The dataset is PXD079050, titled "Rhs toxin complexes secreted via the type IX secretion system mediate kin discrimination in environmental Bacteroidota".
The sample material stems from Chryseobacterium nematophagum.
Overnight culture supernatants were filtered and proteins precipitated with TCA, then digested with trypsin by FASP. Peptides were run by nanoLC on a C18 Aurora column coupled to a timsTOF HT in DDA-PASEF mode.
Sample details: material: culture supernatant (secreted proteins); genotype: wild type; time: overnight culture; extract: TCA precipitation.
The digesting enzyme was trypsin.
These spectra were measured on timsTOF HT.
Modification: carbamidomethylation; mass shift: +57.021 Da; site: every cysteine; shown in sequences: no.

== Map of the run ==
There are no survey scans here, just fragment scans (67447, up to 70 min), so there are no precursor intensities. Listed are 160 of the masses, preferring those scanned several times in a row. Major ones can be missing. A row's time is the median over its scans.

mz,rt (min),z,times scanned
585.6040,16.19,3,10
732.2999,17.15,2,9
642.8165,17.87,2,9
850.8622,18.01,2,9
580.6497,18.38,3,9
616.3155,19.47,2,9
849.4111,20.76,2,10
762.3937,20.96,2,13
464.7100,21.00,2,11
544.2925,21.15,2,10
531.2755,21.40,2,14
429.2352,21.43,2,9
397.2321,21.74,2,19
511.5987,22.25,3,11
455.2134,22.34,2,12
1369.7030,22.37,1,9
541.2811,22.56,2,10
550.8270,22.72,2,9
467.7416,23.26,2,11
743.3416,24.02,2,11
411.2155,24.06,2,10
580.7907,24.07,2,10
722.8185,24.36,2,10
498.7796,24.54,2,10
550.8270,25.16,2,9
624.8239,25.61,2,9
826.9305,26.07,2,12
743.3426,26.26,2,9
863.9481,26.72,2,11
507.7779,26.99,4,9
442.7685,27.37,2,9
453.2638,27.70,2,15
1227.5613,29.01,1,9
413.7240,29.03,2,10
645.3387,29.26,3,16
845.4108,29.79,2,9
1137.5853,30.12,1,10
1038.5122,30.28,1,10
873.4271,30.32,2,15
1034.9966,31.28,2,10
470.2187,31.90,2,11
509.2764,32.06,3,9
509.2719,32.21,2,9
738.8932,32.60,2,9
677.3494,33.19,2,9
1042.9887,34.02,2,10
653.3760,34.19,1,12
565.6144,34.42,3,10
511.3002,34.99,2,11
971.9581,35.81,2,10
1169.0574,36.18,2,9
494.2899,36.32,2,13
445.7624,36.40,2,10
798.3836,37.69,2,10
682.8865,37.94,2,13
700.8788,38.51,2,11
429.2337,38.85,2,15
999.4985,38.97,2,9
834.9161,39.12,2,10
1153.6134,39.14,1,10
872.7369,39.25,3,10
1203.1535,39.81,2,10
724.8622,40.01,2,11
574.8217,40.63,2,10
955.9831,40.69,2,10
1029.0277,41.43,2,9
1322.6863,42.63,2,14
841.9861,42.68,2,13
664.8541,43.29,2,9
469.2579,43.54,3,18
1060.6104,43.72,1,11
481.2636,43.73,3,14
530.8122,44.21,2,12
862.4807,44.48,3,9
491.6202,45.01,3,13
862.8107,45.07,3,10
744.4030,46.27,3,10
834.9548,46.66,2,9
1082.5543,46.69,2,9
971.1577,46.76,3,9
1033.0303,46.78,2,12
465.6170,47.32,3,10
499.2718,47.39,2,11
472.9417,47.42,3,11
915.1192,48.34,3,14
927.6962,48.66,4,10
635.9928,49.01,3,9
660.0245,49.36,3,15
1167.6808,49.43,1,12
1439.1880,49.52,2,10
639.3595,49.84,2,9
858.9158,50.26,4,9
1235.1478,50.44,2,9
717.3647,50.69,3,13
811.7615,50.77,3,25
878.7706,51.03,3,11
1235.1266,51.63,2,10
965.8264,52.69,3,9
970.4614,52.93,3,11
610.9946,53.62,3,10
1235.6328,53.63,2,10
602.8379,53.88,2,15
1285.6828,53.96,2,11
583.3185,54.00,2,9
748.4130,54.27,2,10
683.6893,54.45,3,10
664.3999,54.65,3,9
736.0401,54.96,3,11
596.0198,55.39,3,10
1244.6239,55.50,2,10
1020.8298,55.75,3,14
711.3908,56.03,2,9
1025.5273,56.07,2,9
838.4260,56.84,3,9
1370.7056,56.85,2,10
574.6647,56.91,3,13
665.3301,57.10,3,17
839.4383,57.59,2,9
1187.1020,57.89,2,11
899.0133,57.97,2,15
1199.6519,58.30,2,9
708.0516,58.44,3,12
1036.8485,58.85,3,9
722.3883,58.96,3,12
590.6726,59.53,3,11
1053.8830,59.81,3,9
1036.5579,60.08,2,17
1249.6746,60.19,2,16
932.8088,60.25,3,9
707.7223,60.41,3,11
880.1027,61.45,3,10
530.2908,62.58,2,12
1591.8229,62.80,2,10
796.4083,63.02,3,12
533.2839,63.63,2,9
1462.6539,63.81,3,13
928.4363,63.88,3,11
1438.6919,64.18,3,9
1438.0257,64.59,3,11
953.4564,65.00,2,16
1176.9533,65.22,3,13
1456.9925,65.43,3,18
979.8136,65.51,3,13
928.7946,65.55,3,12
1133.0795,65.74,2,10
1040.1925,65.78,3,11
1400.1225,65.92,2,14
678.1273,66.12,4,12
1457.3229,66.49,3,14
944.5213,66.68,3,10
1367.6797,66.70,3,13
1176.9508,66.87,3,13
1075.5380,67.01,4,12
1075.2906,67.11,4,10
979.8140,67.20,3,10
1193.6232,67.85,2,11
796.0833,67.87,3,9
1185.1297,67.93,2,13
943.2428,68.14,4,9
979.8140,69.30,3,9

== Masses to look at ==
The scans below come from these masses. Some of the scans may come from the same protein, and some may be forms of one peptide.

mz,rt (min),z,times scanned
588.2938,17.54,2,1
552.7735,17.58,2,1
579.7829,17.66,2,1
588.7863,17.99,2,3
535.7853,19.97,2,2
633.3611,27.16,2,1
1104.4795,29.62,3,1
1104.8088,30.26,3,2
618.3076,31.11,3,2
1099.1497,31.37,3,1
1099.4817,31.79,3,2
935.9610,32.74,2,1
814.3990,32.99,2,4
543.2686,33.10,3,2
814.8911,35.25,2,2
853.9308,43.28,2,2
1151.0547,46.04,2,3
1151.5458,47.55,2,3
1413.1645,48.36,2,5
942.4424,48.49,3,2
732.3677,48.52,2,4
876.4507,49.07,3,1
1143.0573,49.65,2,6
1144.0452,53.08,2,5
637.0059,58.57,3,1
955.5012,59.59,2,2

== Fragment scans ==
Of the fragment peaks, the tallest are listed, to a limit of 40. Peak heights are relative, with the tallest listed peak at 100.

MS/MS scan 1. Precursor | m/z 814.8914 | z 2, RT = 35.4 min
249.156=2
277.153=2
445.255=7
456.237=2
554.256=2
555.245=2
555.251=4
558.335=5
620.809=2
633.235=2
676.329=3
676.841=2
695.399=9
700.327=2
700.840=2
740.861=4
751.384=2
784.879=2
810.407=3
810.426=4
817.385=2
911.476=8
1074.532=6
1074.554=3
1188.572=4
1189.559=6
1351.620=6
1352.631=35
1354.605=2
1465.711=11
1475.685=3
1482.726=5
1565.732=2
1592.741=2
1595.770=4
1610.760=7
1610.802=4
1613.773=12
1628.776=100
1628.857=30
Peak annotations:
  445.255 y4
  558.335 y5 +L
  695.399 y6 +H
  810.426 y7 +D
  911.476 y8 +T
  456.237 y8++
  1074.532 y9 +Y
  1189.559 y10 +N[+0.9840]
  1352.631 y11 +Y
  1465.711 y12 +I
  277.153 b2 +YI
  555.245 b4 +YN[+0.9840]
  249.156 a2
  1628.776 precursor
Interpretation: YIYN[+0.9840]YTDHLGNVR, probability 0.98
Source protein: RHS repeat-associated core domain-containing protein (D1632_15395, A0A3M7L9P9)

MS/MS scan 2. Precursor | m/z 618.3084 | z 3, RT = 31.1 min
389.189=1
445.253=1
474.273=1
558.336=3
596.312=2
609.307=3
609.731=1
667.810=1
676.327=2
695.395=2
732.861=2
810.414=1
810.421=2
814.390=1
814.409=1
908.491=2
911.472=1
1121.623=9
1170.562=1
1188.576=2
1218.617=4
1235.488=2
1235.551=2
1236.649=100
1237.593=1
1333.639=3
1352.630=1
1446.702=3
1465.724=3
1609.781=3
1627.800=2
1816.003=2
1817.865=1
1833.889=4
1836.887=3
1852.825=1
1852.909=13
Relative to scan 1, this peptide measures about 224.14 Da heavier. Recurring here: that scan's y4, y5, y6, y7 and y8.
Peak annotations:
  445.253 y4
  558.336 y5 +L
  695.395 y6 +H
  810.421 y7 +D
  911.472 y8 +T
  1188.576 y10 +NY
  676.327 y11++ +Y
  732.861 y12++ +I
  1627.800 y13 +Y
  814.390 y13++
  389.189 b3 +N[-17.0265]KY
  1170.562 y10-H2O
  1333.639 y11-H2O
  667.810 y11-NH3++
  1446.702 y12-H2O
  1609.781 y13-H2O
  1852.909 precursor
Interpretation: N[-17.0265]KYIYNYTDHLGNVR, probability 0.70; alternatively another sequence or form, probability 0.30
Source protein: RHS repeat-associated core domain-containing protein (D1632_15395, A0A3M7L9P9), if the peptide is right

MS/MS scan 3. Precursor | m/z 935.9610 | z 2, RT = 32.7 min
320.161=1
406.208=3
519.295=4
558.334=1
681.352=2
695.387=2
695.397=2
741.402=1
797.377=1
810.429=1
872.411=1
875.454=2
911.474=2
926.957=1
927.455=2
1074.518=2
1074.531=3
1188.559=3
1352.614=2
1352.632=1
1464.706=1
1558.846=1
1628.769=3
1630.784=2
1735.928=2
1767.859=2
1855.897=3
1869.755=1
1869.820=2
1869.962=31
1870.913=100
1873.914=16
Against scan 1, the neutral mass is about 242.14 Da heavier. The peaks in common include that scan's y5, y6, y7, y8, y9 and y11. Shifted by that mass: that scan's b2 to 519.295 (b4 here), b4 to 797.377 (b6 here).
Peak annotations:
  558.334 y5
  695.397 y6 +H
  810.429 y7 +D
  911.474 y8 +T
  1074.531 y9 +Y
  1352.632 y11 +YN[+0.9840]
  1628.769 y13 +YI
  406.208 b3 +NKY
  519.295 b4 +I
  797.377 b6 +YN[+0.9840]
  926.957 precursor-H2O++
  927.455 precursor-NH3++
  1870.913 precursor
Interpretation: NKYIYN[+0.9840]YTDHLGNVR, probability 0.75; alternatively another sequence or form, probability 0.25
Source protein: RHS repeat-associated core domain-containing protein (D1632_15395, A0A3M7L9P9), if the peptide is right

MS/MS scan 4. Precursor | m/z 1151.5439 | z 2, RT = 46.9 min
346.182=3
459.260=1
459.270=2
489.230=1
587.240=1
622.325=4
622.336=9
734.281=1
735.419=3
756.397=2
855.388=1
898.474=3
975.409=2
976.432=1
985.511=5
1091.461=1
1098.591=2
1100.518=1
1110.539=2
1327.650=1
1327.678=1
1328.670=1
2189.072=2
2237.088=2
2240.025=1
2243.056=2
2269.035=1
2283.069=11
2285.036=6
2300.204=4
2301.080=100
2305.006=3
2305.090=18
Peak annotations:
  346.182 y3 +GNR
  459.270 y4 +L
  622.336 y5 +Y
  735.419 y6 +I
  898.474 y7 +Y
  985.511 y8 +S
  1098.591 y9 +L
  1327.678 y11 +DN
  587.240 b6
  734.281 b7 +M[+15.9949]
  975.409 b9 +QI
Interpretation: NTN[+0.9840]GQAM[+15.9949]QIDNLSYIYLGNR, probability 0.65; alternatively NTNGQ[+0.9840]AM[+15.9949]QIDNLSYIYLGNR, probability 0.15; alternatively N[+0.9840]TNGQAM[+15.9949]QIDNLSYIYLGNR, probability 0.15
Too few site-determining ions to place the modification firmly.
Source protein: RHS repeat-associated core domain-containing protein (D1632_15395, A0A3M7L9P9)

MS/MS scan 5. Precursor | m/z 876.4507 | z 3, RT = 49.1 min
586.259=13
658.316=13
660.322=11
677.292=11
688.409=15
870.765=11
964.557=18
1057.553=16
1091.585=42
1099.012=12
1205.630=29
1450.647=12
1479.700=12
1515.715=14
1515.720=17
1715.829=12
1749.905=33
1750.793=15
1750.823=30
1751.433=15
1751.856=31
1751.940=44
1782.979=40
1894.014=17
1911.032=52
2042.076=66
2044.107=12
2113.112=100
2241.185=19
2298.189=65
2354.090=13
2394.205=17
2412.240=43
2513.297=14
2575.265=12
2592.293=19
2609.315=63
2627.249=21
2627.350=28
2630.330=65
Peak annotations:
  688.409 y6
  964.557 y8 +YL
  1782.979 y15
  1911.032 y16 +Q
  2042.076 y17 +M
  2113.112 y18 +A
  2241.185 y19 +Q
  2298.189 y20 +G
  2412.240 y21 +N
  2513.297 y22 +T
  586.259 b6
  1894.014 y16-NH3
  2394.205 y21-H2O
  870.765 precursor-NH3+++
Interpretation: NTNGQAMQIDNLSYIYLGNRLTK, probability 0.90
Source protein: RHS repeat-associated core domain-containing protein (D1632_15395, A0A3M7L9P9)

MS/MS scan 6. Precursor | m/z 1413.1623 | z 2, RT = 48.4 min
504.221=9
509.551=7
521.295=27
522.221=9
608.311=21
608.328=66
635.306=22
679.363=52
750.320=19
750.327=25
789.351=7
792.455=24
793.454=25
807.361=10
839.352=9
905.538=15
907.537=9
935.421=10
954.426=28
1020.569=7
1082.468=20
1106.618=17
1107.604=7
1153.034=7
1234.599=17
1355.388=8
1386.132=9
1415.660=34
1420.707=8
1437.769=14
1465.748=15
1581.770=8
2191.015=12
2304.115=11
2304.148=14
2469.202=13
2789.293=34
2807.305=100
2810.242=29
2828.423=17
Peak annotations:
  521.295 y5
  608.328 y6 +S
  679.363 y7 +A
  792.455 y8 +L
  905.538 y9 +I
  1106.618 y11 +SN
  1465.748 y15
  2191.015 y21
  2304.115 y22 +L
  522.221 b4
  635.306 b5 +L
  750.327 b6 +D
  807.361 b7 +G
  954.426 b8 +F
  1082.468 b9 +Q
  789.351 b7-H2O
  793.454 y8 isotope
Interpretation: ETQYLDGFQYDNSGTSNILASSSSLK, probability 0.99
Source protein: RHS repeat-associated core domain-containing protein (D1632_15395, A0A3M7L9P9)

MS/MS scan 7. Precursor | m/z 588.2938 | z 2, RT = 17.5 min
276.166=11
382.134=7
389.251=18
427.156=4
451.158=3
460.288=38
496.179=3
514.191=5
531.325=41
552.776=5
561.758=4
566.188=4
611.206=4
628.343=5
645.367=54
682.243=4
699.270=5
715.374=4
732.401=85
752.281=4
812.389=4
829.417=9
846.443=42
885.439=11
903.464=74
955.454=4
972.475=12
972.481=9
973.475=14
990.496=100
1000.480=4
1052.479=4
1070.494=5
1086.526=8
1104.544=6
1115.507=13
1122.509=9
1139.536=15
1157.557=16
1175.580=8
Peak annotations:
  276.166 y2 +TR
  389.251 y3 +I
  460.288 y4 +A
  531.325 y5 +A
  645.367 y6 +N
  732.401 y7 +S
  846.443 y8 +N
  903.464 y9 +G
  990.496 y10 +S
  1104.544 y11 +N
  552.776 y11++
  628.343 y6-NH3
  715.374 y7-NH3
  829.417 y8-NH3
  972.481 y10-H2O
  973.475 y10-NH3
  1086.526 y11-H2O
  427.156 b5-NH3
  514.191 b6-NH3
  699.270 b8-NH3
  1175.580 precursor
Interpretation: ANSGNSNAAITR, probability 0.99
Source protein: RHS repeat-associated core domain-containing protein (D1632_15395, A0A3M7L9P9)

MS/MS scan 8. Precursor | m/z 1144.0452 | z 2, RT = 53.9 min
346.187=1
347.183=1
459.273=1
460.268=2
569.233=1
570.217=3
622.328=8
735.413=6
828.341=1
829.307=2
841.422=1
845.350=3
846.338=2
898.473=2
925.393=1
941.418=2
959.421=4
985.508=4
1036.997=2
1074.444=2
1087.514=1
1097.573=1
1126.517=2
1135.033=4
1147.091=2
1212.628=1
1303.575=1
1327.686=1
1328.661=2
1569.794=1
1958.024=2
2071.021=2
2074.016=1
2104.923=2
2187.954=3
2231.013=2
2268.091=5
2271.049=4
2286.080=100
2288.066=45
Peak annotations:
  346.187 y3 +GNR
  459.273 y4 +L
  622.328 y5 +Y
  735.413 y6 +I
  898.473 y7 +Y
  985.508 y8 +S
  1328.661 y11 +DN[+0.9840]L
  1569.794 y13 +QI
  846.338 b8
  959.421 b9 +I
  1074.444 b10 +D
  569.233 b6-H2O
  570.217 b6-NH3
  828.341 b8-H2O
  829.307 b8-NH3
  941.418 b9-H2O
  1135.033 precursor-H2O++
Interpretation: NTN[+0.9840]GQAMQIDN[+0.9840]LSYIYLGNR, probability 0.65; alternatively NTNGQ[+0.9840]AMQIDN[+0.9840]LSYIYLGNR, probability 0.15; alternatively N[+0.9840]TNGQAMQIDN[+0.9840]LSYIYLGNR, probability 0.10; alternatively N[+0.9840]TNGQAMQIDNLSYIYLGNR via the M+1 peak, probability 0.10
Source protein: RHS repeat-associated core domain-containing protein (D1632_15395, A0A3M7L9P9)

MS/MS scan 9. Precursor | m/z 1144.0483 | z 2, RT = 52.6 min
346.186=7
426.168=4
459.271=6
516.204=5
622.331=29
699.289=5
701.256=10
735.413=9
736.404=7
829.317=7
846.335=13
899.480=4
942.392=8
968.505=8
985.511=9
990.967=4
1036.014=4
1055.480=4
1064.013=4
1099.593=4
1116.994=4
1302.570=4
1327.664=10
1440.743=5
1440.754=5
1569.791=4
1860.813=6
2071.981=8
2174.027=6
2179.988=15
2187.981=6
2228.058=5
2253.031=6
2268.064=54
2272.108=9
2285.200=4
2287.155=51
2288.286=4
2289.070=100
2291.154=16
Peak annotations:
  346.186 y3 +GNR
  459.271 y4 +L
  622.331 y5 +Y
  735.413 y6 +I
  985.511 y8 +SY
  1327.664 y11 +DNL
  1440.743 y12 +I
  1569.791 y13 +Q[+0.9840]
  2071.981 y18
  516.204 b5
  1302.570 b12
  701.256 b7-NH3
  829.317 b8-H2O
  942.392 b9-H2O
Interpretation: NTN[+0.9840]GQAMQ[+0.9840]IDNLSYIYLGNR, probability 0.65; alternatively NTNGQ[+0.9840]AMQ[+0.9840]IDNLSYIYLGNR, probability 0.20; alternatively NTNGQ[+0.9840]AMQIDNLSYIYLGNR via the M+1 peak, probability 0.05
Source protein: RHS repeat-associated core domain-containing protein (D1632_15395, A0A3M7L9P9)

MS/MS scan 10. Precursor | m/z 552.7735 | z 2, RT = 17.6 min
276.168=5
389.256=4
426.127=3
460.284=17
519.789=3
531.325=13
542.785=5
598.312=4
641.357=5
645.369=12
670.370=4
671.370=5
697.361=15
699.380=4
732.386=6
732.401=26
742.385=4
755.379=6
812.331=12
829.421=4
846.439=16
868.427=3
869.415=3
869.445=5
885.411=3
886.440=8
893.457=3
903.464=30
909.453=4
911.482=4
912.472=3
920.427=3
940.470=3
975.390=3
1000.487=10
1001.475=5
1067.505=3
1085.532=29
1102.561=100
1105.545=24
Compared with scan 7, this peptide measures about 71.04 Da lighter. The peaks in common include scan 7's y2, y3, y4, y5, y6, y7, y8 and y9.
Peak annotations:
  276.168 y2 +TR
  389.256 y3 +I
  460.284 y4 +A
  531.325 y5 +A
  645.369 y6 +N
  732.401 y7 +S
  846.439 y8 +N
  903.464 y9 +G
  829.421 y8-NH3
  886.440 y9-NH3
Interpretation: NSGNSNAAITR, probability 0.99
Source protein: RHS repeat-associated core domain-containing protein (D1632_15395, A0A3M7L9P9)

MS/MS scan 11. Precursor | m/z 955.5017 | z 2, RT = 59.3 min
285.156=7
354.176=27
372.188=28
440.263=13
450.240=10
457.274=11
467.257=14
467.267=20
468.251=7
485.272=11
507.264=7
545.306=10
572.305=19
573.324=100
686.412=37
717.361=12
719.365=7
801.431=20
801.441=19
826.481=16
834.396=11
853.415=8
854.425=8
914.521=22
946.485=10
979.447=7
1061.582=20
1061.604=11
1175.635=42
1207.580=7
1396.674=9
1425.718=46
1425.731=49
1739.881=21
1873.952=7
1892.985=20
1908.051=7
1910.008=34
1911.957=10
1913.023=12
Peak annotations:
  573.324 y5
  686.412 y6 +L
  801.431 y7 +N[+0.9840]
  914.521 y8 +L
  1061.582 y9 +F
  1175.635 y10 +N
  1425.731 y12 +SY
  1739.881 y15 +NSI
  285.156 b3 +GIN
  372.188 b4 +S
  485.272 b5 +I
  572.305 b6 +S
  354.176 b4-H2O
  467.257 b5-H2O
  468.251 b5-NH3
  717.361 b7-H2O
  979.447 b9-NH3
  457.274 a5
  946.485 precursor-H2O++
Interpretation: GINSISYNFLN[+0.9840]LPSEIK, probability 0.99
Source protein: RHS repeat-associated core domain-containing protein (D1632_15395, A0A3M7L9P9)

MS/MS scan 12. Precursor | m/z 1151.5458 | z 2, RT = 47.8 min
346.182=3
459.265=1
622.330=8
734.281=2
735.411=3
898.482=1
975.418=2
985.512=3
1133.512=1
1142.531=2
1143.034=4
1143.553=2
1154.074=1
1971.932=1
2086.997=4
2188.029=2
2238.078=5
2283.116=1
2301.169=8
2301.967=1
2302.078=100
Peak annotations:
  346.182 y3 +GNR
  459.265 y4 +L
  622.330 y5 +Y
  735.411 y6 +I
  898.482 y7 +Y
  985.512 y8 +S
  1971.932 y17
  2086.997 y18 +N[+0.9840]
  2188.029 y19 +T
  734.281 b7
  975.418 b9 +QI
  1142.531 precursor-H2O++
  1143.034 precursor-NH3++
  2302.078 precursor
Interpretation: NTN[+0.9840]GQAM[+15.9949]QIDNLSYIYLGNR, probability 0.85; alternatively NTNGQ[+0.9840]AM[+15.9949]QIDNLSYIYLGNR, probability 0.10
Too few site-determining ions to place the modification firmly.
Source protein: RHS repeat-associated core domain-containing protein (D1632_15395, A0A3M7L9P9)

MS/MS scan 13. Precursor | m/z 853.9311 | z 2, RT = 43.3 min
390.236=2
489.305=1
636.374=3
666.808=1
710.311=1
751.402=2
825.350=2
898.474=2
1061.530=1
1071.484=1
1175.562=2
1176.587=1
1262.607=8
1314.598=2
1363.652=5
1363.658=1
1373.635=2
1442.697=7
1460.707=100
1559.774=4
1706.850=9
Peak annotations:
  390.236 y3 +KN[+0.9840]K
  489.305 y4 +V
  636.374 y5 +F
  751.402 y6 +D
  898.474 y7 +F
  1061.530 y8 +Y
  1175.562 y10 +GG
  1262.607 y11 +S
  1363.652 y12 +T
  1460.707 y13 +P
  1559.774 y14 +V
  1071.484 b10
  1442.697 y13-H2O
  1706.850 precursor
Interpretation: FVPTSGGYFDFVKN[+0.9840]K, probability 0.95
Source protein: RHS repeat-associated core domain-containing protein (D1632_15395, A0A3M7L9P9)

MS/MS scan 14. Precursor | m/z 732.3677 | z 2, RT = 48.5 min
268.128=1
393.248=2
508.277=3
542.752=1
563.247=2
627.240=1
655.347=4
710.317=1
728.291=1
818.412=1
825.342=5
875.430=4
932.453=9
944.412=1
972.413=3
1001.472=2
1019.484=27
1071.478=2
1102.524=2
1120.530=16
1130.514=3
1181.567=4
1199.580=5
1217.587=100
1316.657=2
Against scan 13, the neutral mass is about 243.13 Da lighter. The peaks in common include that scan's b10. Shifted by that mass: that scan's y5 to 393.248 (y3 here), y6 to 508.277 (y4 here), y7 to 655.347 (y5 here), y8 to 818.412 (y6 here), y10 to 932.453 (y8 here).
Peak annotations:
  393.248 y3 +FVK
  508.277 y4 +D
  655.347 y5 +F
  818.412 y6 +Y
  875.430 y7 +G
  932.453 y8 +G
  1019.484 y9 +S
  1120.530 y10 +T
  1217.587 y11 +P
  1316.657 y12 +V
  1071.478 b10
  1001.472 y9-H2O
  1102.524 y10-H2O
  1199.580 y11-H2O
  563.247 internal PTSGGY
Interpretation: FVPTSGGYFDFVK, probability 0.99
Source protein: RHS repeat-associated core domain-containing protein (D1632_15395, A0A3M7L9P9)

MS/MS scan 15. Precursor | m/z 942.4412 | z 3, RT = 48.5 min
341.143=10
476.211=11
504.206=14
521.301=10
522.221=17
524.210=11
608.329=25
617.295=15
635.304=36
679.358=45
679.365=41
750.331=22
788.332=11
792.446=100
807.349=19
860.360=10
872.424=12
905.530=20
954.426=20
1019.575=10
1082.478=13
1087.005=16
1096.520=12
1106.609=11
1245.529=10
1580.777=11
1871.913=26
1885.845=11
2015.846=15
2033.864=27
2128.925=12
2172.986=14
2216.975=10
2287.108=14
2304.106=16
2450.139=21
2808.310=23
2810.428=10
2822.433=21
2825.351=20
The same neutral mass as scan 6, at another charge and at about the same time. Recurring here: that scan's b9, y5, y6, y7, y8, y9, y11 and y22.
Peak annotations:
  521.301 y5
  608.329 y6 +S
  679.365 y7 +A
  792.446 y8 +L
  905.530 y9 +I
  1019.575 y10 +N
  1106.609 y11 +S
  1580.777 y16
  872.424 y17++ +Y
  1871.913 y18 +Q
  2304.106 y22
  522.221 b4
  635.304 b5 +L
  750.331 b6 +D
  807.349 b7 +G
  954.426 b8 +F
  1082.478 b9 +Q
  1245.529 b10 +Y
  2033.864 b18
  2172.986 y21-H2O
  1087.005 y21-H2O++
  2287.108 y22-NH3
  2450.139 y23-NH3
  341.143 b3-H2O
  504.206 b4-H2O
  617.295 b5-H2O
  2015.846 b18-H2O
  2128.925 b19-H2O
Interpretation: ETQYLDGFQYDNSGTSNILASSSSLK, probability 0.99
Source protein: RHS repeat-associated core domain-containing protein (D1632_15395, A0A3M7L9P9)

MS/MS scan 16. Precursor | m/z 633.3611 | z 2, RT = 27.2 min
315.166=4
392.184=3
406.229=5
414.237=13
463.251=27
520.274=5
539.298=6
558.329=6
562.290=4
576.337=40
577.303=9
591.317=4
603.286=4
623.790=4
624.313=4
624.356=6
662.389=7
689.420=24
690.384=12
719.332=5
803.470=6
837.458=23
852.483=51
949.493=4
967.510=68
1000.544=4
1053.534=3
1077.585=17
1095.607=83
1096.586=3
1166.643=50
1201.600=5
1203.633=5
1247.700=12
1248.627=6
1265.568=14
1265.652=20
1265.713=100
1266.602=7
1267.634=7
Peak annotations:
  406.229 y4
  463.251 y5 +G
  576.337 y6 +L
  689.420 y7 +I
  852.483 y8 +Y
  967.510 y9 +N[+0.9840]
  1095.607 y10 +K
  1166.643 y11 +A
  414.237 b4
  577.303 b5 +Y
  690.384 b6 +I
  803.470 b7 +L
  558.329 y6-H2O
  949.493 y9-H2O
  1077.585 y10-H2O
  539.298 y10-H2O++
  1000.544 b10-H2O
  662.389 a6
  624.356 precursor-H2O++
  1265.713 precursor
  315.166 internal AKN[+0.9840]
  392.184 internal N[+0.9840]YI
  520.274 internal KN[+0.9840]YI
Interpretation: VAKN[+0.9840]YILGGTTK, probability 0.99
Source protein: RHS repeat-associated core domain-containing protein (D1632_15395, A0A3M7L9P9)

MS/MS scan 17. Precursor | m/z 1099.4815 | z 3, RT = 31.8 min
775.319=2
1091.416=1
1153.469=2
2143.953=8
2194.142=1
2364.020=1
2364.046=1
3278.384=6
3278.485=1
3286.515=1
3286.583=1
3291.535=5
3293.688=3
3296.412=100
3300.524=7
Peak annotations:
  775.319 y14++
  2143.953 y21
  2364.020 y23 +GY
Interpretation: VTDASQNTDGYPGGGNVIGYDNNGNMTSHPDK via the M+1 peak, probability 0.30; alternatively VTDASQ[+0.9840]NTDGYPGGGNVIGYDNNGNMTSHPDK, probability 0.15; alternatively VTDASQN[+0.9840]TDGYPGGGNVIGYDNNGNMTSHPDK, probability 0.10; alternatively another sequence or form, probability 0.45
Source protein: RHS repeat-associated core domain-containing protein (D1632_15395, A0A3M7L9P9), if the peptide is right

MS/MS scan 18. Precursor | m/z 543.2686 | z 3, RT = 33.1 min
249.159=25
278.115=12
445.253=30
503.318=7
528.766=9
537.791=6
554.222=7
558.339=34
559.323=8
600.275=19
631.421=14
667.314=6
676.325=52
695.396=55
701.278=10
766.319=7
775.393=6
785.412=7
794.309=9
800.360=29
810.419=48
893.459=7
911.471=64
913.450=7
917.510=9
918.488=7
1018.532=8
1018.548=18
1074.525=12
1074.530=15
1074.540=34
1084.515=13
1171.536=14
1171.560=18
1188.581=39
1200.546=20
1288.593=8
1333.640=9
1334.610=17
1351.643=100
Relative to scan 1, the neutral mass is about 0.98 Da lighter. The peaks in common include that scan's y4, y5, y6, y7, y8 and y9. Shifted by that mass: that scan's y10 to 1188.581, y11 to 1351.643.
Peak annotations:
  445.253 y4
  558.339 y5 +L
  695.396 y6 +H
  810.419 y7 +D
  911.471 y8 +T
  1074.530 y9 +Y
  1188.581 y10 +N
  1351.643 y11 +Y
  676.325 y11++
  893.459 y8-H2O
  528.766 y9-H2O++
  1171.560 y10-NH3
  1333.640 y11-H2O
  1334.610 y11-NH3
  667.314 y11-H2O++
  800.360 b6-H2O
  249.159 a2
  278.115 internal YN
Interpretation: YIYNYTDHLGNVR, probability 0.99
Source protein: RHS repeat-associated core domain-containing protein (D1632_15395, A0A3M7L9P9)

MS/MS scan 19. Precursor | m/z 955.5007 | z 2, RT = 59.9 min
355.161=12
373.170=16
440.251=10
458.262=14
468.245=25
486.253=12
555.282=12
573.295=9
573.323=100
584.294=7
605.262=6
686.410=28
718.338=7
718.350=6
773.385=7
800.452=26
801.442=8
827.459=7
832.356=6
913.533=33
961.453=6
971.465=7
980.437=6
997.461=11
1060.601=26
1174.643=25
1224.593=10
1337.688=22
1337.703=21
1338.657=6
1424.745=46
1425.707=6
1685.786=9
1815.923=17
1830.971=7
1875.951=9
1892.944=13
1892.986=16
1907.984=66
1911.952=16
Peak annotations:
  573.323 y5
  686.410 y6 +L
  800.452 y7 +N
  913.533 y8 +L
  1060.601 y9 +F
  1174.643 y10 +N
  1337.703 y11 +Y
  1424.745 y12 +S
  373.170 b4
  486.253 b5 +I
  573.295 b6 +S
  997.461 b9 +YNF
  1224.593 b11 +LN
  1337.688 b12 +L
  458.262 y4-H2O
  355.161 b4-H2O
  468.245 b5-H2O
  555.282 b6-H2O
  718.338 b7-H2O
  980.437 b9-NH3
Interpretation: GIN[+0.9840]SISYNFLNLPSEIK, probability 0.95
Source protein: RHS repeat-associated core domain-containing protein (D1632_15395, A0A3M7L9P9)

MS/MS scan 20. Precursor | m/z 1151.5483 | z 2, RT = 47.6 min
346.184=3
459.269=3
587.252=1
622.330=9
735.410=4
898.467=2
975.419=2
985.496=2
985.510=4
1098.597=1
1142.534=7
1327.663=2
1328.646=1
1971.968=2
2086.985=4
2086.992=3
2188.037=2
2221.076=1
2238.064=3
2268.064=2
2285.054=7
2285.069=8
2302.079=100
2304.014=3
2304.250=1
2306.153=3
Same precursor as scan 12 and at about the same time. The peaks in common include scan 12's y3, y4, y5, y6, y8, y17, y18 and y19.
Peak annotations:
  346.184 y3 +GNR
  459.269 y4 +L
  622.330 y5 +Y
  735.410 y6 +I
  985.510 y8 +SY
  1098.597 y9 +L
  1327.663 y11 +DN
  1971.968 y17
  2086.985 y18 +N[+0.9840]
  2188.037 y19 +T
  975.419 b9
  1142.534 precursor-H2O++
  2302.079 precursor
Interpretation: NTN[+0.9840]GQAM[+15.9949]QIDNLSYIYLGNR, probability 0.90
Source protein: RHS repeat-associated core domain-containing protein (D1632_15395, A0A3M7L9P9)

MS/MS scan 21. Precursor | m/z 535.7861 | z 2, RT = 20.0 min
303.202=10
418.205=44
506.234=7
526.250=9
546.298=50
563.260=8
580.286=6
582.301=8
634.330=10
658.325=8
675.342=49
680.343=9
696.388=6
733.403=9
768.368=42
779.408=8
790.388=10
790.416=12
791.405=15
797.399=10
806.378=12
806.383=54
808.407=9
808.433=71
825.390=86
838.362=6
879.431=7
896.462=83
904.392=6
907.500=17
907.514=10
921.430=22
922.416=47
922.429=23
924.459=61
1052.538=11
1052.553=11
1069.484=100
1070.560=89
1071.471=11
Peak annotations:
  303.202 y3 +GVK
  808.433 y7
  907.500 y8 +V
  582.301 b4
  768.368 b6 +AD
  825.390 b7 +G
  924.459 b8 +V
  790.416 y7-H2O
  791.405 y7-NH3
  797.399 a7
  896.462 a8
  1070.560 precursor
  506.234 internal YRAD
Interpretation: YVYRADGVK, probability 0.99
Source protein: RHS repeat-associated core domain-containing protein (D1632_15395, A0A3M7L9P9)
Further peaks fit a co-eluting peptide: FDMEKGEGR [z=2] - y4 418.205, y5 546.298, y6 675.342, y7 806.383

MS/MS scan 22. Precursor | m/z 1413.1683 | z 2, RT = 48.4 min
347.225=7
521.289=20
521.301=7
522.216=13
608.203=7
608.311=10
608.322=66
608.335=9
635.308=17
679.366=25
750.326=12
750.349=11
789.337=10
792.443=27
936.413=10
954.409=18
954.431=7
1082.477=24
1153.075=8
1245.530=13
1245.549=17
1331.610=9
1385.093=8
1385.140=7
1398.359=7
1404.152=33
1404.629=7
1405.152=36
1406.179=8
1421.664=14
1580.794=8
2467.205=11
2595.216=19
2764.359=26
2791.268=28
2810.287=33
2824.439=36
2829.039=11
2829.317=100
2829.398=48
Same precursor as scan 6 and at about the same time. Shared peaks include that scan's b5, b6, b8, b9, y5, y6, y7 and y8.
Peak annotations:
  347.225 y3 +SLK
  521.289 y5 +SS
  608.322 y6 +S
  679.366 y7 +A
  792.443 y8 +L
  1580.794 y16
  2467.205 y23
  2595.216 y24 +Q
  522.216 b4
  635.308 b5 +L
  750.326 b6 +D
  954.431 b8 +GF
  1082.477 b9 +Q
  1245.549 b10 +Y
  789.337 b7-H2O
  936.413 b8-H2O
  1404.152 precursor-H2O++
  1404.629 precursor-NH3++
Interpretation: ETQYLDGFQYDNSGTSNILASSSSLK, probability 0.98
Source protein: RHS repeat-associated core domain-containing protein (D1632_15395, A0A3M7L9P9)

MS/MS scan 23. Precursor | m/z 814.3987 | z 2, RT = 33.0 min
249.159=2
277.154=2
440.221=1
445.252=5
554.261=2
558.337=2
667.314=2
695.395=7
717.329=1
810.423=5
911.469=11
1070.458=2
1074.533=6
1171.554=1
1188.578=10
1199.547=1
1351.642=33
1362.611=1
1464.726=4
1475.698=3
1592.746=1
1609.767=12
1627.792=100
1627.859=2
Same neutral mass as scan 18, at another charge and at about the same time. The peaks in common include that scan's y4, y5, y6, y7, y8, y9, y10 and y11.
Peak annotations:
  445.252 y4
  558.337 y5 +L
  695.395 y6 +H
  810.423 y7 +D
  911.469 y8 +T
  1074.533 y9 +Y
  1188.578 y10 +N
  1351.642 y11 +Y
  1464.726 y12 +I
  277.154 b2 +YI
  440.221 b3 +Y
  554.261 b4 +N
  717.329 b5 +Y
  1070.458 b8 +TDH
  1171.554 y10-NH3
  667.314 y11-H2O++
  249.159 a2
  1627.792 precursor
Interpretation: YIYNYTDHLGNVR, probability 0.99
Source protein: RHS repeat-associated core domain-containing protein (D1632_15395, A0A3M7L9P9)

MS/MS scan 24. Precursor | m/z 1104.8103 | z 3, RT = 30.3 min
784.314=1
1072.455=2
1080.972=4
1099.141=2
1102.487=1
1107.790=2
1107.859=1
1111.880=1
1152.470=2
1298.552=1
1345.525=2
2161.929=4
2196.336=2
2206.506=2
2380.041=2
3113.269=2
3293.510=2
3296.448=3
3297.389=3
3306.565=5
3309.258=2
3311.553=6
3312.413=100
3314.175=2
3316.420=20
Peak annotations:
  1345.525 y12
  2380.041 y23
  1298.552 y25++ +TD
  1152.470 b11
Interpretation: VTDASQNTDGYPGGGNVIGYDNNGNM[+15.9949]TSHPDK via the M+1 peak, probability 0.35; alternatively VTDASQNTDGYPGGGN[+0.9840]VIGYDNNGNM[+15.9949]TSHPDK, probability 0.10; alternatively VTDASQNTDGYPGGGNVIGYDNN[+0.9840]GNM[+15.9949]TSHPDK, probability 0.05; alternatively another sequence or form, probability 0.50
Source protein: RHS repeat-associated core domain-containing protein (D1632_15395, A0A3M7L9P9), if the peptide is right

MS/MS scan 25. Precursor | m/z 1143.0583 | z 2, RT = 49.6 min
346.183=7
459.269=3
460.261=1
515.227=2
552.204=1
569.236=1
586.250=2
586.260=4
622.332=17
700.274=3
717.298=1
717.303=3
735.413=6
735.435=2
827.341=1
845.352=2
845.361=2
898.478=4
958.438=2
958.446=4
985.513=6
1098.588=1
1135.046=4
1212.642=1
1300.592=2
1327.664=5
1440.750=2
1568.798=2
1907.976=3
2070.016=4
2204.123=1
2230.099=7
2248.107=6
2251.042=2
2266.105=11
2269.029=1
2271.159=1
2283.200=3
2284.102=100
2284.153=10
Compared with scan 5, this peptide measures about 342.23 Da lighter. The peaks in common include that scan's b6. Moved by the same mass: scan 5's y6 to 346.183 (y3 here), y8 to 622.332 (y5 here), y15 to 1440.750 (y12 here), y16 to 1568.798 (y13 here), y21 to 2070.016 (y18 here).
Peak annotations:
  346.183 y3 +GNR
  459.269 y4 +L
  622.332 y5 +Y
  735.413 y6 +I
  898.478 y7 +Y
  985.513 y8 +S
  1098.588 y9 +L
  1212.642 y10 +N
  1327.664 y11 +D
  1440.750 y12 +I
  1568.798 y13 +Q
  2070.016 y18
  515.227 b5
  586.260 b6 +A
  717.298 b7 +M
  845.361 b8 +Q
  958.438 b9 +I
  1300.592 b12 +DNL
  569.236 b6-NH3
  700.274 b7-NH3
  827.341 b8-H2O
Interpretation: NTNGQAMQIDNLSYIYLGNR, probability 0.99
Source protein: RHS repeat-associated core domain-containing protein (D1632_15395, A0A3M7L9P9)

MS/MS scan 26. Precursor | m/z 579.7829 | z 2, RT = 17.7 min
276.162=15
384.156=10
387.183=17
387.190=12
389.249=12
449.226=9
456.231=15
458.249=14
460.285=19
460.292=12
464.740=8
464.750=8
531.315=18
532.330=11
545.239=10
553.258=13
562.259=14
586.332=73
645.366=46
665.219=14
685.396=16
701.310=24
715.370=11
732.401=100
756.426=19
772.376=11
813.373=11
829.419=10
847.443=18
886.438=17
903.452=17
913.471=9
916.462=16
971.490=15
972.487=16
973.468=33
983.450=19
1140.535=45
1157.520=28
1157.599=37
Compared with scan 7, the neutral mass is about 17.02 Da lighter. The peaks in common include scan 7's y2, y3, y4, y5, y6 and y7. Shifted by that mass: that scan's y8 to 829.419, y9 to 886.438, y10 to 973.468.
Peak annotations:
  276.162 y2 +TR
  389.249 y3 +I
  460.285 y4 +A
  531.315 y5 +A
  645.366 y6 +N
  732.401 y7 +S
  829.419 y8 +N[-17.0265]
  886.438 y9 +G
  973.468 y10 +S
  715.370 y7-NH3
Interpretation: ANSGN[-17.0265]SNAAITR, probability 0.70; alternatively another sequence or form, probability 0.30
Source protein: RHS repeat-associated core domain-containing protein (D1632_15395, A0A3M7L9P9), if the peptide is right

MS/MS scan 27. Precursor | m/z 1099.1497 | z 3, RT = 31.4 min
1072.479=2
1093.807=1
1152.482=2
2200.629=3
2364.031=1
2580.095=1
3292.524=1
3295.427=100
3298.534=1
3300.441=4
Peak annotations:
  1072.479 y21++
  2364.031 y23 +GY
  2580.095 y25 +TD
  1152.482 b11
  3295.427 precursor
Interpretation: VTDASQNTDGYPGGGNVIGYDNNGNMTSHPDK, probability 0.60; alternatively another sequence or form, probability 0.40
Source protein: RHS repeat-associated core domain-containing protein (D1632_15395, A0A3M7L9P9), if the peptide is right

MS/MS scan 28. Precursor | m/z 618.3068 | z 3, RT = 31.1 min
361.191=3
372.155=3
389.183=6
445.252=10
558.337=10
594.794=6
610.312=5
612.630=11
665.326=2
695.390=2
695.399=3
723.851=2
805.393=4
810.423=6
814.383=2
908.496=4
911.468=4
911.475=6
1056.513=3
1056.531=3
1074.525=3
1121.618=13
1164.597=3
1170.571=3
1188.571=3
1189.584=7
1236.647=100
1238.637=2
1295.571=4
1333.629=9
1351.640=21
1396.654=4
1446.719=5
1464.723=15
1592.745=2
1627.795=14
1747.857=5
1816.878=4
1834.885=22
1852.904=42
Relative to scan 18, the neutral mass is about 225.11 Da heavier. Recurring here: scan 18's y4, y5, y6, y7, y8, y9, y10 and y11.
Peak annotations:
  445.252 y4
  558.337 y5 +L
  695.399 y6 +H
  810.423 y7 +D
  911.468 y8 +T
  1074.525 y9 +Y
  1188.571 y10 +N
  594.794 y10++
  1351.640 y11 +Y
  1464.723 y12 +I
  1627.795 y13 +Y
  814.383 y13++
  389.183 b3 +N[-17.0265]KY
  665.326 b5 +IY
  1295.571 b10
  1056.531 y9-H2O
  1170.571 y10-H2O
  1333.629 y11-H2O
  1446.719 y12-H2O
  723.851 y12-H2O++
  805.393 y13-H2O++
  372.155 b3-NH3
  361.191 a3
  612.630 precursor-NH3+++
  1852.904 precursor
Interpretation: N[-17.0265]KYIYNYTDHLGNVR, probability 0.75; alternatively another sequence or form, probability 0.25
Source protein: RHS repeat-associated core domain-containing protein (D1632_15395, A0A3M7L9P9), if the peptide is right

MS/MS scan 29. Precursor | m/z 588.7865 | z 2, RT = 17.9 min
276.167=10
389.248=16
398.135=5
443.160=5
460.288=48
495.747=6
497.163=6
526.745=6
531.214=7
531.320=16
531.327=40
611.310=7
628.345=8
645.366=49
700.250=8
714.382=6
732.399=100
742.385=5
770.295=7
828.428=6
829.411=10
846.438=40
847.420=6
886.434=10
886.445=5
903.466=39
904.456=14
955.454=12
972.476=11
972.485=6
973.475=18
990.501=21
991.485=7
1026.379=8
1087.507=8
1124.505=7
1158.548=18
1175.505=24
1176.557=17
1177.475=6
Compared with scan 7, the neutral mass is about 0.99 Da heavier. The peaks in common include that scan's y3, y4, y5, y6, y7, y8, y9 and y10.
Peak annotations:
  276.167 y2 +TR
  389.248 y3 +I
  460.288 y4 +A
  531.327 y5 +A
  645.366 y6 +N
  732.399 y7 +S
  846.438 y8 +N
  903.466 y9 +G
  990.501 y10 +S
  495.747 y10++
  628.345 y6-NH3
  714.382 y7-H2O
  828.428 y8-H2O
  829.411 y8-NH3
  886.434 y9-NH3
  972.485 y10-H2O
  973.475 y10-NH3
  1087.507 y11-H2O
  700.250 b8-NH3
  770.295 b9-H2O
  1176.557 precursor
Interpretation: AN[+0.9840]SGNSNAAITR, probability 0.75; alternatively ANSGNSNAAITR via the M+1 peak, probability 0.20
The 1 Da shift has two readings: isotope or deamidation.
Source protein: RHS repeat-associated core domain-containing protein (D1632_15395, A0A3M7L9P9)

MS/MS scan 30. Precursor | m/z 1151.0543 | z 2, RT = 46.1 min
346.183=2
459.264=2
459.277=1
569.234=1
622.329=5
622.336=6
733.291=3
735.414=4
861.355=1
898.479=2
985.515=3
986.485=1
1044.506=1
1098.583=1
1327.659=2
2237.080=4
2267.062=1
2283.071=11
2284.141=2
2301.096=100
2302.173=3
Relative to scan 12, this peptide measures about 0.98 Da lighter. Shared peaks include that scan's y3, y4, y5, y6, y7 and y8. Moved by the same mass: that scan's b7 to 733.291.
Peak annotations:
  346.183 y3 +GNR
  459.264 y4 +L
  622.329 y5 +Y
  735.414 y6 +I
  898.479 y7 +Y
  985.515 y8 +S
  1098.583 y9 +L
  1327.659 y11 +DN
  986.485 y17++
  733.291 b7
  861.355 b8 +Q
  569.234 b6-NH3
  2301.096 precursor
Interpretation: NTNGQAM[+15.9949]QIDNLSYIYLGNR, probability 0.99
Source protein: RHS repeat-associated core domain-containing protein (D1632_15395, A0A3M7L9P9)

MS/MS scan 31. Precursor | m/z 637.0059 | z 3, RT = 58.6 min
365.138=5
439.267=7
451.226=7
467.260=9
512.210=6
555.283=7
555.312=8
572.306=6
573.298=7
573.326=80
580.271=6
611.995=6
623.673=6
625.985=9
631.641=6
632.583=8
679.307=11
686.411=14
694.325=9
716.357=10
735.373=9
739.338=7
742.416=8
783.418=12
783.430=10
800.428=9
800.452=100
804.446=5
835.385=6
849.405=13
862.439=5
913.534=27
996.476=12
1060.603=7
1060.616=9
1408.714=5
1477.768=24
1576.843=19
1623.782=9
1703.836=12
Compared with scan 19, this peptide measures about 0.99 Da lighter. Recurring here: that scan's y5, y6, y7, y8 and y9. Moved by the same mass: scan 19's b6 to 572.306, b9 to 996.476.
Peak annotations:
  573.326 y5
  686.411 y6 +L
  800.452 y7 +N
  913.534 y8 +L
  1060.603 y9 +F
  572.306 b6
  735.373 b7 +Y
  849.405 b8 +N
  996.476 b9 +F
  555.312 y5-H2O
  783.430 y7-NH3
  467.260 b5-H2O
  555.283 b6-NH3
Interpretation: GINSISYNFLNLPSEIK, probability 0.90
Source protein: RHS repeat-associated core domain-containing protein (D1632_15395, A0A3M7L9P9)

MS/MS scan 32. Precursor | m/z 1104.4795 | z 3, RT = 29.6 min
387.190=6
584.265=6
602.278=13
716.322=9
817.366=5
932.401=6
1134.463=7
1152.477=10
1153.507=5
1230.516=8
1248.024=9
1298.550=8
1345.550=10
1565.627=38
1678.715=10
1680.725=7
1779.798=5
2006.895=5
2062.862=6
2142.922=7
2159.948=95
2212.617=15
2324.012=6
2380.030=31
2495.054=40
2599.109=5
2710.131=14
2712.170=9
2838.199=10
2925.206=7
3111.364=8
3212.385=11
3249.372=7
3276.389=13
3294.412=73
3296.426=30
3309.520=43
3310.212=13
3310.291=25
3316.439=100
Peak annotations:
  1230.516 y11
  1345.550 y12 +D
  1565.627 y14 +GY
  1678.715 y15 +I
  2062.862 y20
  2159.948 y21 +P
  2380.030 y23 +GY
  2495.054 y24 +D
  1248.024 y24++
  1298.550 y25++ +T
  2710.131 y26 +N
  2838.199 y27 +Q
  2925.206 y28 +S
  3212.385 y31 +TDA
  387.190 b4
  602.278 b6 +SQ
  716.322 b7 +N
  817.366 b8 +T
  932.401 b9 +D
  1152.477 b11 +GY
  2142.922 y21-NH3
  1153.507 y22-NH3++
  584.265 b6-H2O
  1134.463 b11-H2O
Interpretation: VTDASQNTDGYPGGGNVIGYDNNGNM[+15.9949]TSHPDK, probability 0.90
Source protein: RHS repeat-associated core domain-containing protein (D1632_15395, A0A3M7L9P9)

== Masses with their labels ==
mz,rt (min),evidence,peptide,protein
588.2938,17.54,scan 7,ANSGNSNAAITR,RHS repeat-associated core domain-containing protein (A0A3M7L9P9)
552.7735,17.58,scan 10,NSGNSNAAITR,RHS repeat-associated core domain-containing protein (A0A3M7L9P9)
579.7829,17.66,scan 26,ANSGN[-17.0265]SNAAITR (uncertain),"RHS repeat-associated core domain-containing protein (A0A3M7L9P9), if the peptide is right"
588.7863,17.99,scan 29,AN[+0.9840]SGNSNAAITR (uncertain),RHS repeat-associated core domain-containing protein (A0A3M7L9P9)
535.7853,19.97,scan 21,YVYRADGVK,RHS repeat-associated core domain-containing protein (A0A3M7L9P9)
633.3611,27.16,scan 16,VAKN[+0.9840]YILGGTTK,RHS repeat-associated core domain-containing protein (A0A3M7L9P9)
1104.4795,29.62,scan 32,VTDASQNTDGYPGGGNVIGYDNNGNM[+15.9949]TSHPDK,RHS repeat-associated core domain-containing protein (A0A3M7L9P9)
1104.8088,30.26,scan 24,VTDASQNTDGYPGGGNVIGYDNNGNM[+15.9949]TSHPDK via the M+1 peak (only a guess),"RHS repeat-associated core domain-containing protein (A0A3M7L9P9), if the peptide is right"
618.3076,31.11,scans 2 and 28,N[-17.0265]KYIYNYTDHLGNVR (uncertain),"RHS repeat-associated core domain-containing protein (A0A3M7L9P9), if the peptide is right"
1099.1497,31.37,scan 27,VTDASQNTDGYPGGGNVIGYDNNGNMTSHPDK (uncertain),"RHS repeat-associated core domain-containing protein (A0A3M7L9P9), if the peptide is right"
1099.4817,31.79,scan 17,VTDASQNTDGYPGGGNVIGYDNNGNMTSHPDK via the M+1 peak (only a guess),"RHS repeat-associated core domain-containing protein (A0A3M7L9P9), if the peptide is right"
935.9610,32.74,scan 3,NKYIYN[+0.9840]YTDHLGNVR (uncertain),"RHS repeat-associated core domain-containing protein (A0A3M7L9P9), if the peptide is right"
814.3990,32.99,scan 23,YIYNYTDHLGNVR,RHS repeat-associated core domain-containing protein (A0A3M7L9P9)
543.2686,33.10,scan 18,YIYNYTDHLGNVR,RHS repeat-associated core domain-containing protein (A0A3M7L9P9)
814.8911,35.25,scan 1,YIYN[+0.9840]YTDHLGNVR,RHS repeat-associated core domain-containing protein (A0A3M7L9P9)
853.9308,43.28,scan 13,FVPTSGGYFDFVKN[+0.9840]K,RHS repeat-associated core domain-containing protein (A0A3M7L9P9)
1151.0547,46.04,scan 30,NTNGQAM[+15.9949]QIDNLSYIYLGNR,RHS repeat-associated core domain-containing protein (A0A3M7L9P9)
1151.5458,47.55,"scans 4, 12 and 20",NTN[+0.9840]GQAM[+15.9949]QIDNLSYIYLGNR,RHS repeat-associated core domain-containing protein (A0A3M7L9P9)
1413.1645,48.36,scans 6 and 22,ETQYLDGFQYDNSGTSNILASSSSLK,RHS repeat-associated core domain-containing protein (A0A3M7L9P9)
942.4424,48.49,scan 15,ETQYLDGFQYDNSGTSNILASSSSLK,RHS repeat-associated core domain-containing protein (A0A3M7L9P9)
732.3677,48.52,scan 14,FVPTSGGYFDFVK,RHS repeat-associated core domain-containing protein (A0A3M7L9P9)
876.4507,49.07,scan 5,NTNGQAMQIDNLSYIYLGNRLTK,RHS repeat-associated core domain-containing protein (A0A3M7L9P9)
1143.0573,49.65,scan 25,NTNGQAMQIDNLSYIYLGNR,RHS repeat-associated core domain-containing protein (A0A3M7L9P9)
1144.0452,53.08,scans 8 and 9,NTN[+0.9840]GQAMQ[+0.9840]IDNLSYIYLGNR (modification uncertain),RHS repeat-associated core domain-containing protein (A0A3M7L9P9)
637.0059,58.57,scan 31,GINSISYNFLNLPSEIK,RHS repeat-associated core domain-containing protein (A0A3M7L9P9)
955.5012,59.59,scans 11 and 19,GINSISYNFLN[+0.9840]LPSEIK,RHS repeat-associated core domain-containing protein (A0A3M7L9P9)

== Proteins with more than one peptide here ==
- Scans 1, 4, 5, 6, 7, 8, 9, 10, 11, 12, 13, 14, 15, 16, 18, 19, 20, 21, 22, 23, 25, 29, 30, 31 and 32: 12 peptides of RHS repeat-associated core domain-containing protein (D1632_15395, A0A3M7L9P9). These scans cover residues 651-809 of its 1097 residues. Scans 2, 3, 17, 24, 26, 27 and 28 may belong here too.